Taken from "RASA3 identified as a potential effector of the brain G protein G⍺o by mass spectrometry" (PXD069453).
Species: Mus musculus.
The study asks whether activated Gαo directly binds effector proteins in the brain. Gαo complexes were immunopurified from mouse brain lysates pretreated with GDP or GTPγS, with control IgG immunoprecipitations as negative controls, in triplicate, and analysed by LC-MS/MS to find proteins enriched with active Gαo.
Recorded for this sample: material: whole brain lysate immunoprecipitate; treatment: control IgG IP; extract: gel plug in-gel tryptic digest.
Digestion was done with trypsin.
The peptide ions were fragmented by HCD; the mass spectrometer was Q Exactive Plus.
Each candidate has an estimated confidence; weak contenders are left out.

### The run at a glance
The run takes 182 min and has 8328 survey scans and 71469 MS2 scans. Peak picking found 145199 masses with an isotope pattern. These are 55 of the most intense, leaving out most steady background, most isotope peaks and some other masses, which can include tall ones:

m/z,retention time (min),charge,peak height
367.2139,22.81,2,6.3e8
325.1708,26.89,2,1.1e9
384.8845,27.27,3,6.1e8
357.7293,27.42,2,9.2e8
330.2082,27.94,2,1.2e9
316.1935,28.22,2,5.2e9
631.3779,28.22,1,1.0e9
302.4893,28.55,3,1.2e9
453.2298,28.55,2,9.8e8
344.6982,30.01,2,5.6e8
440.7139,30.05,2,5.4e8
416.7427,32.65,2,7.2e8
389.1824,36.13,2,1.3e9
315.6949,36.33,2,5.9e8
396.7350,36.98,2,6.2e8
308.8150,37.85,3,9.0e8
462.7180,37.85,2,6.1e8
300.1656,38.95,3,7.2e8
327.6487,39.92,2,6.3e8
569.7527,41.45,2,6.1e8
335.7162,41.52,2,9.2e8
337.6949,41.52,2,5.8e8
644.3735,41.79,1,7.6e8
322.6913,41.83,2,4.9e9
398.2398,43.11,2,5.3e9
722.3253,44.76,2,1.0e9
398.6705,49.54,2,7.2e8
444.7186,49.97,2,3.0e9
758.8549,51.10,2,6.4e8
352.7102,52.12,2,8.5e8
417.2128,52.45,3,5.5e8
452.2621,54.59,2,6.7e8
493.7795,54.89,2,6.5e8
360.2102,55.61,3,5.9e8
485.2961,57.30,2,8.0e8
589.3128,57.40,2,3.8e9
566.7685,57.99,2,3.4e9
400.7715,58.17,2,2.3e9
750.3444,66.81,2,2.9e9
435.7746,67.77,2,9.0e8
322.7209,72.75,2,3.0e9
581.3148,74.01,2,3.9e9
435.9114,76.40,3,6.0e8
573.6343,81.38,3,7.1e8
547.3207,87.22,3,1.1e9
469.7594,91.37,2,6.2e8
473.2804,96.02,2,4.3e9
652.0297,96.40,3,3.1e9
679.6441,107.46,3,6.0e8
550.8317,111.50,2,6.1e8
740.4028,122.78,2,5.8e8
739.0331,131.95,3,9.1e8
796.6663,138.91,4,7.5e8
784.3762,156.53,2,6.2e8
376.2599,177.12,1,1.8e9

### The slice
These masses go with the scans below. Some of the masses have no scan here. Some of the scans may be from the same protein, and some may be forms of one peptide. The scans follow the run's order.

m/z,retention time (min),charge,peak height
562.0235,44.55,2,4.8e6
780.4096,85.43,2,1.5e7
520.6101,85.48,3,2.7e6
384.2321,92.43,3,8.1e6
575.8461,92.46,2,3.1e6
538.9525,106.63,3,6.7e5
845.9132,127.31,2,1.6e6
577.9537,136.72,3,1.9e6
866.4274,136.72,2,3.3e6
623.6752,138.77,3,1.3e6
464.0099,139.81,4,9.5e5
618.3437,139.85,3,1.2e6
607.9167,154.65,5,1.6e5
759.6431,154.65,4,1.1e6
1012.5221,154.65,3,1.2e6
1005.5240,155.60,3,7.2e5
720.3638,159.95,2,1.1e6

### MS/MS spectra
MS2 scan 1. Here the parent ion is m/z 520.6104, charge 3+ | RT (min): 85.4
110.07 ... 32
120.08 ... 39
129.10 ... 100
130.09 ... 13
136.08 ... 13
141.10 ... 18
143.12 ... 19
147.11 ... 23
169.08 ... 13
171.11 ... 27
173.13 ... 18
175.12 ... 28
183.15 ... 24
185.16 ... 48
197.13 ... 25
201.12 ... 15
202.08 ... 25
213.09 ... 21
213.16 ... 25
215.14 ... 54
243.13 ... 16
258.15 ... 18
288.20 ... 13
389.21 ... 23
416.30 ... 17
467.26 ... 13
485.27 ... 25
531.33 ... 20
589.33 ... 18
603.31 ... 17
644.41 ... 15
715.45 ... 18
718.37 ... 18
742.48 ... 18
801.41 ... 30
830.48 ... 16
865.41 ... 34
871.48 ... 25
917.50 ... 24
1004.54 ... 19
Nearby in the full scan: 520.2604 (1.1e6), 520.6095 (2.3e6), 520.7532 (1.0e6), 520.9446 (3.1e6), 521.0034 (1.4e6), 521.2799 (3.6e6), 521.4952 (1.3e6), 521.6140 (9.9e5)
Assignment: VLASNPIM[+15.9949]ESIGNAK
Estimated confidence: 0.99
Protein: Unconventional myosin-Va (Myo5a, Q99104)
Peaks accounted for: {"y(1)-H2O": 129.10, "y(1)-NH3": 130.09, "y(1)": 147.11, "a(2)": 185.16, "y(2)-NH3": 201.12, "b(2)": 213.16, "internal SIG": 258.15, "y(4)": 389.21, "b(5)-H2O": 467.26, "b(5)": 485.27, "y(6)": 589.33, "y(7)": 718.37, "y(8)-CH4SO": 801.41, "y(8)": 865.41}

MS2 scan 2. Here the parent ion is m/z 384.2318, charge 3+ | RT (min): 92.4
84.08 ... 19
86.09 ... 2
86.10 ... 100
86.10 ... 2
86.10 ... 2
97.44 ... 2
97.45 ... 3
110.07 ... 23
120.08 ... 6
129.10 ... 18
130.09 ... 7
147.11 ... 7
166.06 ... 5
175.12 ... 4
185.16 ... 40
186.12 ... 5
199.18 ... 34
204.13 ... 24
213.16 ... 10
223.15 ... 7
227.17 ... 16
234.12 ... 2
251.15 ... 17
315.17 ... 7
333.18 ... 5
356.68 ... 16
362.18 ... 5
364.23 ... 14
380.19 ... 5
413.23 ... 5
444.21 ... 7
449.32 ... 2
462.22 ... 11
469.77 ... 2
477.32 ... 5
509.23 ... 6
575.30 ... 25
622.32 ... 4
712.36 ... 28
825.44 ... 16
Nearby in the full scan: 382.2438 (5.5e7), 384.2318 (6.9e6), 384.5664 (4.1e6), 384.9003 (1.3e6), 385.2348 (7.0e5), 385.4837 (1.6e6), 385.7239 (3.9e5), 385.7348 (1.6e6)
Assignment: VLLLHLEEGK
Estimated confidence: 0.99
Protein: Unconventional myosin-Va (Myo5a, Q99104)
Peaks accounted for: {"immonium K-NH3": 84.08, "immonium L/I": 86.10, "immonium H": 110.07, "y(1)-H2O": 129.10, "y(1)-NH3": 130.09, "y(1)": 147.11, "a(2)": 185.16, "y(2)-H2O": 186.12, "internal LL-CO": 199.18, "y(2)": 204.13, "b(2)": 213.16, "internal LH-CO": 223.15, "internal LL": 227.17, "internal LH": 251.15, "y(3)-H2O": 315.17, "y(3)": 333.18, "y(6)^2": 356.68, "internal HLE-H2O": 362.18, "internal LLH": 364.23, "internal HLE": 380.19, "y(7)^2": 413.23, "y(4)-H2O": 444.21, "y(4)": 462.22, "y(8)^2": 469.77, "internal LLLH": 477.32, "internal HLEE": 509.23, "y(5)": 575.30, "y(6)": 712.36, "y(7)": 825.44}

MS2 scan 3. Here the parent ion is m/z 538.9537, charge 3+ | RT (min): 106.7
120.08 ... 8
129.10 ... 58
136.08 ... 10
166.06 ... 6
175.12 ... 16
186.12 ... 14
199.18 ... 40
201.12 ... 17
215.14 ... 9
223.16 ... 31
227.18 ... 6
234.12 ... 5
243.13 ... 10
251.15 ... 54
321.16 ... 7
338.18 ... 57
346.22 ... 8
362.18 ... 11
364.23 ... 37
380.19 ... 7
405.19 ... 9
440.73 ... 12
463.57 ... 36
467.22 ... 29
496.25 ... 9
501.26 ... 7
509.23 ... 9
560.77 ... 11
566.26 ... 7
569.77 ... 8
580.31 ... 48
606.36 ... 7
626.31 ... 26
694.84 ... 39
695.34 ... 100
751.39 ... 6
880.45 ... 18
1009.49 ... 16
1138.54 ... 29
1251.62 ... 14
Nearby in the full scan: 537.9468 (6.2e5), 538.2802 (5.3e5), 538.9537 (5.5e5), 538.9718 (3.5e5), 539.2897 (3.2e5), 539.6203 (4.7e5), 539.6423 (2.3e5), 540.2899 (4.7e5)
Assignment: LLHLEEGKDLEYR
Estimated confidence: 0.99
Protein: Unconventional myosin-Va (Myo5a, Q99104)
Peaks accounted for: {"immonium Y": 136.08, "y(1)": 175.12, "internal GK": 186.12, "a(2)": 199.18, "internal LE-CO": 215.14, "internal LH-CO": 223.16, "b(2)": 227.18, "internal LE": 243.13, "internal LH": 251.15, "y(2)-NH3": 321.16, "y(2)": 338.18, "b(3)-H2O": 346.22, "internal HLE-H2O": 362.18, "b(3)": 364.23, "internal HLE": 380.19, "y(7)^2": 440.73, "y(11)^3": 463.57, "y(3)": 467.22, "y(8)-H2O^2": 496.25, "y(12)^3": 501.26, "internal HLEE": 509.23, "y(9)-H2O^2": 560.77, "y(9)^2": 569.77, "y(4)": 580.31, "b(5)": 606.36, "y(10)^2": 626.31, "y(11)^2": 694.84, "y(5)": 695.34, "y(12)^2": 751.39, "y(7)": 880.45, "y(8)": 1009.49, "y(9)": 1138.54, "y(10)": 1251.62}

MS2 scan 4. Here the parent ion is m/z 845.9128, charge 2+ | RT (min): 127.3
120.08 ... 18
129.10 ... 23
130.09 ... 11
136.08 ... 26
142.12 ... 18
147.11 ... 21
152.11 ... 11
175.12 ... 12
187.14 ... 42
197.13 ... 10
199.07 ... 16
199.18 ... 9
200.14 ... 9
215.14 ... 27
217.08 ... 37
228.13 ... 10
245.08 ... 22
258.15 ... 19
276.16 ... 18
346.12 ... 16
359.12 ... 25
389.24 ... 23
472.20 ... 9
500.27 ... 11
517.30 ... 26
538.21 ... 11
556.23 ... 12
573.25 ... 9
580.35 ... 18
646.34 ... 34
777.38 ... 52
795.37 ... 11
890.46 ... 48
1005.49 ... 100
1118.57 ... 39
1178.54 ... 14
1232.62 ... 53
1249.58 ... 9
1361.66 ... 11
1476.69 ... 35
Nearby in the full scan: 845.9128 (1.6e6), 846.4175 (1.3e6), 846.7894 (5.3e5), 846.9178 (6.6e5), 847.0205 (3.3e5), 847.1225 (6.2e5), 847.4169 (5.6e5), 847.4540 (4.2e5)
Assignment: LTN[+0.9840]ENLDLMEQLEK
Estimated confidence: 0.99
Protein: a variant or close relative of Unconventional myosin-Va (Myo5a, Q99104)
Peaks accounted for: {"y(1)-H2O": 129.10, "y(1)-NH3": 130.09, "y(1)": 147.11, "a(2)": 187.14, "b(2)-H2O": 197.13, "internal TN[+0.9840]-H2O": 199.07, "internal NL-CO": 200.14, "b(2)": 215.14, "internal TN[+0.9840]": 217.08, "internal NL": 228.13, "internal N[+0.9840]E": 245.08, "y(2)-H2O": 258.15, "y(2)": 276.16, "internal TN[+0.9840]E": 346.12, "internal N[+0.9840]EN": 359.12, "y(3)": 389.24, "internal N[+0.9840]ENL": 472.20, "y(4)-NH3": 500.27, "y(4)": 517.30, "b(5)-NH3": 556.23, "b(5)": 573.25, "y(5)": 646.34, "y(6)": 777.38, "y(7)": 890.46, "y(8)": 1005.49, "y(9)": 1118.57, "y(10)": 1232.62, "y(11)": 1361.66, "y(12)": 1476.69}

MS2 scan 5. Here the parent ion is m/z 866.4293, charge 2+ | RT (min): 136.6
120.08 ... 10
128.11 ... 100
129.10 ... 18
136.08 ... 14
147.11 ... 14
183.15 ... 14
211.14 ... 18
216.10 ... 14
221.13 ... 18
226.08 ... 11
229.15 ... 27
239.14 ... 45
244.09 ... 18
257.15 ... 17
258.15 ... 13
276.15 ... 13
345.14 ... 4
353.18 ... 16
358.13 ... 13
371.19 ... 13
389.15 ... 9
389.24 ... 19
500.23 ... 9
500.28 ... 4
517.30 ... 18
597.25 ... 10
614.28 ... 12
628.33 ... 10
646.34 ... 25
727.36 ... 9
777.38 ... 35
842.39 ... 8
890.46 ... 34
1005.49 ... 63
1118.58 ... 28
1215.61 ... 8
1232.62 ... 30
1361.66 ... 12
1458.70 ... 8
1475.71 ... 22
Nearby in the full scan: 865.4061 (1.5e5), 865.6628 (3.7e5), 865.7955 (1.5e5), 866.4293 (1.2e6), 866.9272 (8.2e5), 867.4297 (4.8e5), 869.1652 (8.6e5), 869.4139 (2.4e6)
Relative to scan 4, the neutral mass is about 41.03 Da heavier. Recurring here: scan 4's y(4), y(5), y(6), y(7), y(8), y(9), y(10) and y(11). Shifted by that mass: scan 4's b(5) to 614.28.
Assignment: [+42.0106]-LTNENLDLMEQLEK
Estimated confidence: 0.85
Runners-up: something unlisted (prob. 0.15)
Protein: a variant or close relative of Unconventional myosin-Va (Myo5a, Q99104)
Peaks accounted for: {"a(1)": 128.11, "y(1)-H2O": 129.10, "y(1)": 147.11, "internal TN": 216.10, "internal NE-H2O": 226.08, "a(2)": 229.15, "b(2)-H2O": 239.14, "internal NE": 244.09, "b(2)": 257.15, "y(2)-H2O": 258.15, "y(2)": 276.15, "internal TNE": 345.14, "b(3)-H2O": 353.18, "internal NEN": 358.13, "b(3)": 371.19, "internal MEQ": 389.15, "y(3)": 389.24, "b(4)": 500.23, "y(4)": 517.30, "b(5)-NH3": 597.25, "b(5)": 614.28, "y(5)-H2O": 628.33, "y(5)": 646.34, "b(6)": 727.36, "y(6)": 777.38, "b(7)": 842.39, "y(7)": 890.46, "y(8)": 1005.49, "y(9)": 1118.58, "y(10)": 1232.62, "y(11)": 1361.66, "y(12)": 1475.71}

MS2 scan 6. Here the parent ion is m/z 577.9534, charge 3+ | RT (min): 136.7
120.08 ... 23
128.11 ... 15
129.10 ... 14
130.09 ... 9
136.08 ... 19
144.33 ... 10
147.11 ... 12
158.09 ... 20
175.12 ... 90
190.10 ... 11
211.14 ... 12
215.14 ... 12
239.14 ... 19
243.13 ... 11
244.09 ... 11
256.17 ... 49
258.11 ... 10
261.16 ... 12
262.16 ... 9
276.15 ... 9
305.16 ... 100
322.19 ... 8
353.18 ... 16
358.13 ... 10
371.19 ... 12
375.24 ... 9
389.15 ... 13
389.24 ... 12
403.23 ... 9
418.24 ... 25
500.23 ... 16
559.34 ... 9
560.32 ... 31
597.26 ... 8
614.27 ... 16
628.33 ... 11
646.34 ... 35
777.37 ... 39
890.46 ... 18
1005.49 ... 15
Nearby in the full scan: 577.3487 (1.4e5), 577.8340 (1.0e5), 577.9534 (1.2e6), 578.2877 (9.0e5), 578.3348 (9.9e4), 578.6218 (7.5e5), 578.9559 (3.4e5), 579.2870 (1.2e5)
Same neutral mass as scan 5, at another charge and at about the same time. Shared peaks include that scan's b(5), y(1), y(2), y(3), y(5), y(6), y(7) and y(8).
Assignment: [+42.0106]-LTNENLDLMEQLEK
Estimated confidence: 0.90
Protein: a variant or close relative of Unconventional myosin-Va (Myo5a, Q99104)
Peaks accounted for: {"a(1)": 128.11, "y(1)-H2O": 129.10, "y(1)-NH3": 130.09, "y(1)": 147.11, "b(2)-H2O": 239.14, "y(2)": 276.15, "b(3)-H2O": 353.18, "internal NEN": 358.13, "b(3)": 371.19, "internal MEQ": 389.15, "y(3)": 389.24, "b(4)": 500.23, "b(5)-NH3": 597.26, "b(5)": 614.27, "y(5)-H2O": 628.33, "y(5)": 646.34, "y(6)": 777.37, "y(7)": 890.46, "y(8)": 1005.49}

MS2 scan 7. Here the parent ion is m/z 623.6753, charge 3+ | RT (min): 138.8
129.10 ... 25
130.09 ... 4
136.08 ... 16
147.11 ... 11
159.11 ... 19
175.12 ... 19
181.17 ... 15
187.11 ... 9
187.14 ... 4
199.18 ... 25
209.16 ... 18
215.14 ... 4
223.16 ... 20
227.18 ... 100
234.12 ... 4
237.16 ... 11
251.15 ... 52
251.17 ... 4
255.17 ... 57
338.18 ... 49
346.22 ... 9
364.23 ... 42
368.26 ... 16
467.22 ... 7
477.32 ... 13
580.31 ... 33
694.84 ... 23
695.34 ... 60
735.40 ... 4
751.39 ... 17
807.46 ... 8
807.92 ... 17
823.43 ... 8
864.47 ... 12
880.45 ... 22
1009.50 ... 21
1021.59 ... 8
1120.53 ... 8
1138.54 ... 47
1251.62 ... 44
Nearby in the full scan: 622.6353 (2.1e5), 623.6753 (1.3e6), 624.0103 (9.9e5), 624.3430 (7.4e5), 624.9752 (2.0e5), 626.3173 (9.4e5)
Compared with scan 3, the neutral mass is about 254.16 Da heavier. The peaks in common include scan 3's y(4), y(5), y(7), y(8), y(9), y(10), y(11)^2 and y(12)^2.
Assignment: [+42.0106]-VLLLHLEEGKDLEYR
Estimated confidence: 0.90
Protein: Unconventional myosin-Va (Myo5a, Q99104)
Peaks accounted for: {"immonium Y": 136.08, "y(1)": 175.12, "internal LH-CO": 223.16, "a(2)": 227.18, "b(2)-H2O": 237.16, "internal LH": 251.15, "b(2)": 255.17, "y(2)": 338.18, "internal LLH": 364.23, "b(3)": 368.26, "y(3)": 467.22, "internal LLLH": 477.32, "y(4)": 580.31, "y(11)^2": 694.84, "y(5)": 695.34, "y(12)^2": 751.39, "y(13)^2": 807.92, "y(6)": 823.43, "y(14)^2": 864.47, "y(7)": 880.45, "y(8)": 1009.50, "y(9)-H2O": 1120.53, "y(9)": 1138.54, "y(10)": 1251.62}

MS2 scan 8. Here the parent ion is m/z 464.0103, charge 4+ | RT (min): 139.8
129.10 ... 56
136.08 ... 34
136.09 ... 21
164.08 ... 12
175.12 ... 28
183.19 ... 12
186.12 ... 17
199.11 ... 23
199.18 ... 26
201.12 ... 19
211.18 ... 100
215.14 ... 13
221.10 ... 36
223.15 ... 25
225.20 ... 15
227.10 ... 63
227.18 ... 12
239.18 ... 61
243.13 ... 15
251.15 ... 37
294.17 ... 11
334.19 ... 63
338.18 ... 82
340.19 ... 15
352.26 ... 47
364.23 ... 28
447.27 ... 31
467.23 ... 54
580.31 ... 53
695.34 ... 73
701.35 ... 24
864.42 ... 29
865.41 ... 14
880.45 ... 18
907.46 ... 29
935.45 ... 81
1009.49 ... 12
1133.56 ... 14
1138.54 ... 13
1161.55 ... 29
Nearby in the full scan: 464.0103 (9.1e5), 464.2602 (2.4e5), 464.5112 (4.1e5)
Compared with scan 7, this peptide measures about 15.99 Da lighter. The peaks in common include that scan's y(1), y(2), y(3), y(4), y(5), y(7), y(8) and y(9). Moved by the same mass: scan 7's b(2) to 239.18, b(3) to 352.26.
Assignment: [+26.0157]-VLLLHLEEGKDLEYR
Estimated confidence: 0.90
Protein: Unconventional myosin-Va (Myo5a, Q99104)
Peaks accounted for: {"immonium Y": 136.08, "y(1)": 175.12, "internal GK": 186.12, "internal LL-CO": 199.18, "a(2)": 211.18, "internal LE-CO": 215.14, "internal LH-CO": 223.15, "internal LL": 227.18, "b(2)": 239.18, "internal LE": 243.13, "internal LH": 251.15, "y(2)": 338.18, "b(3)": 352.26, "internal LLH": 364.23, "y(3)": 467.23, "y(4)": 580.31, "y(5)": 695.34, "y(7)": 880.45, "y(8)": 1009.49, "y(9)": 1138.54}

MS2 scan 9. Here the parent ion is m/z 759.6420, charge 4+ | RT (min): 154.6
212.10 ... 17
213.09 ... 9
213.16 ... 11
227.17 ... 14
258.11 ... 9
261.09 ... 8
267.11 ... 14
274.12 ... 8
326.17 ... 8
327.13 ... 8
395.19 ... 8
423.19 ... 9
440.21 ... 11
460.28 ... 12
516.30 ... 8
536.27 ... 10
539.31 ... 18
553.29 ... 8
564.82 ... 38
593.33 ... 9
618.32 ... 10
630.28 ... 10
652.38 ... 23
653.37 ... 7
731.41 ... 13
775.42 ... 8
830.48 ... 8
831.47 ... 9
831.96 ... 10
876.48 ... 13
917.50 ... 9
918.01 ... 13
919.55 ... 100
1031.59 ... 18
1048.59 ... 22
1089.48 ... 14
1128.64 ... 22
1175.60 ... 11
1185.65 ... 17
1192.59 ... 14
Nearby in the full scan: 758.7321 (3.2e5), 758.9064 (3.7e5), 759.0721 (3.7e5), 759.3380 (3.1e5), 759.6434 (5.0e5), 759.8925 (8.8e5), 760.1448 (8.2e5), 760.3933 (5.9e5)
Assignment: NPDILVGENDLTALSYLHEPAVLHNLR with a sodium ion in place of a proton (+21.982 Da) (unlocalised)
Estimated confidence: 0.90
Protein: Unconventional myosin-Va (Myo5a, Q99104)
Peaks accounted for: {"b(2)": 212.10, "internal PD": 213.09, "internal LV": 213.16, "internal IL": 227.17, "internal HE": 267.11, "internal PDI": 326.17, "b(3)": 327.13, "b(4)-NH3": 423.19, "b(4)": 440.21, "y(8)^2": 460.28, "y(9)-NH3^2": 516.30, "b(5)-NH3": 536.27, "y(4)": 539.31, "b(5)": 553.29, "y(10)^2": 593.33, "y(5)": 652.38, "y(12)^2": 731.41, "y(14)^2": 831.47, "y(16)^2": 917.50, "y(16)^2 iso1": 918.01, "y(8)": 919.55, "y(9)": 1048.59, "b(10)": 1089.48, "y(10)": 1185.65, "b(22)^2": 1192.59}

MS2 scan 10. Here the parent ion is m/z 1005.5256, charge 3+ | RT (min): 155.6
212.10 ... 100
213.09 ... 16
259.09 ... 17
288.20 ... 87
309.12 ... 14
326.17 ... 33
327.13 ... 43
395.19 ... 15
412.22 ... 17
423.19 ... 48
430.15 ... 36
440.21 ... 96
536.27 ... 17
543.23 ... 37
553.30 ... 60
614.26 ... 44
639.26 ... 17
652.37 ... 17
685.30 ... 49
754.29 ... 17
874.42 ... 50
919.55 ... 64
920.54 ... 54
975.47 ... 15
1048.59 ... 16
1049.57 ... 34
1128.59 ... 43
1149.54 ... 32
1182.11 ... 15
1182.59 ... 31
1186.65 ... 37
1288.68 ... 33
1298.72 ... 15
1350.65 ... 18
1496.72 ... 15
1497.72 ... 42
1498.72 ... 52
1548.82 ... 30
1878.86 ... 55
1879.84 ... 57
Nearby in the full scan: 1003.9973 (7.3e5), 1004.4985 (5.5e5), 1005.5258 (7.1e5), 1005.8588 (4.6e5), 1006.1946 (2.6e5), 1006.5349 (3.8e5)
Assignment: NPDILVGENDLTALSYLHEPAVLHN[+0.9840]LR
Estimated confidence: 0.35
Runners-up: something unlisted (prob. 0.65)
Protein: Unconventional myosin-Va (Myo5a, Q99104), if the peptide is right
Peaks accounted for: {"b(2)": 212.10, "internal PD": 213.09, "y(2)": 288.20, "b(3)-H2O": 309.12, "internal PDI": 326.17, "b(3)": 327.13, "a(4)": 412.22, "b(4)-NH3": 423.19, "b(4)": 440.21, "b(5)-NH3": 536.27, "b(5)": 553.30, "b(6)": 652.37, "y(8)": 920.54, "y(9)": 1049.57, "y(21)^2": 1182.11, "y(10)": 1186.65}

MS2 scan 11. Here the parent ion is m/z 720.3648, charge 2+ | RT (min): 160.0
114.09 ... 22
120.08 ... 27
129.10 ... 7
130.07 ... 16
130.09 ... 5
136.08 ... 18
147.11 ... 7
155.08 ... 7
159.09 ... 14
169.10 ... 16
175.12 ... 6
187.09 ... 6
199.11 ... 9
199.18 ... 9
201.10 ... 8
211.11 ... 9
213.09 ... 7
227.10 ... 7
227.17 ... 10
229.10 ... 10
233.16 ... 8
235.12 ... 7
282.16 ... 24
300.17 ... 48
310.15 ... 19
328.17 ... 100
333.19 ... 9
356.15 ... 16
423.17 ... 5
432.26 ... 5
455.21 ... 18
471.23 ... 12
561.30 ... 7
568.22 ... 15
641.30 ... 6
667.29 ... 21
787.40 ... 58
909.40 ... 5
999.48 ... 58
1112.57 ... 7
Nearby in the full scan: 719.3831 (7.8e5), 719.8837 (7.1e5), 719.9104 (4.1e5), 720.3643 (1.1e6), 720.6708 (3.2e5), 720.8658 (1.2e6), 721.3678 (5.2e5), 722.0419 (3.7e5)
Assignment: [+42.0106]-VWIPDPEEVWK
Estimated confidence: 0.80
Runners-up: something unlisted (prob. 0.20)
Protein: Unconventional myosin-Va (Myo5a, Q99104), if the peptide is right
Peaks accounted for: {"a(1)": 114.09, "y(1)-H2O": 129.10, "y(1)-NH3": 130.09, "y(1)": 147.11, "immonium W": 159.09, "internal PE-CO": 199.11, "internal PD": 213.09, "internal PE": 227.10, "a(2)": 300.17, "b(2)-H2O": 310.15, "b(2)": 328.17, "y(2)": 333.19, "internal PEE": 356.15, "y(3)": 432.26, "internal PEEV": 455.21, "y(4)": 561.30, "internal PDPEE": 568.22, "internal PDPEEV": 667.29, "y(6)": 787.40, "y(8)": 999.48, "y(9)": 1112.57}

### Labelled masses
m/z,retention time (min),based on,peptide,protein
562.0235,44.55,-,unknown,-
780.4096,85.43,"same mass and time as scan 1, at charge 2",VLASNPIM[+15.9949]ESIGNAK,Myo5a
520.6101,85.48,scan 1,VLASNPIM[+15.9949]ESIGNAK,Myo5a
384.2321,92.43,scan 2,VLLLHLEEGK,Myo5a
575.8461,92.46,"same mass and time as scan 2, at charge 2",VLLLHLEEGK,Myo5a
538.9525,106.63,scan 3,LLHLEEGKDLEYR,Myo5a
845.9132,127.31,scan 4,LTN[+0.9840]ENLDLMEQLEK,a variant or close relative of Myo5a
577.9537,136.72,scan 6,[+42.0106]-LTNENLDLMEQLEK,a variant or close relative of Myo5a
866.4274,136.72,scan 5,[+42.0106]-LTNENLDLMEQLEK,a variant or close relative of Myo5a
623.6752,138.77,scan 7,[+42.0106]-VLLLHLEEGKDLEYR,Myo5a
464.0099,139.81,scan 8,[+26.0157]-VLLLHLEEGKDLEYR,Myo5a
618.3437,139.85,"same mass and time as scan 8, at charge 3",[+26.0157]-VLLLHLEEGKDLEYR,Myo5a
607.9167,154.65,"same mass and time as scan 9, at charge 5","NPDILVGENDLTALSYLHEPAVLHNLR plus a sodium ion in place of a proton (+21.982 Da), site not determined",Myo5a
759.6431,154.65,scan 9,NPDILVGENDLTALSYLHEPAVLHNLR with a sodium ion in place of a proton (+21.982 Da) (unlocalised),Myo5a
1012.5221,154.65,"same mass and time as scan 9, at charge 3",NPDILVGENDLTALSYLHEPAVLHNLR + a sodium ion in place of a proton (+21.982 Da) (site open),Myo5a
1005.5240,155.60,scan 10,NPDILVGENDLTALSYLHEPAVLHN[+0.9840]LR (only a guess),"Myo5a, if the peptide is right"
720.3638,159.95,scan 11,[+42.0106]-VWIPDPEEVWK (uncertain),"Myo5a, if the peptide is right"

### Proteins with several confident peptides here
- Scans 1, 2, 3, 4, 5, 6, 7, 8 and 9: 6 peptides of Unconventional myosin-Va (Myo5a, Q99104) or of its close relatives. Scans 10 and 11 may belong here too.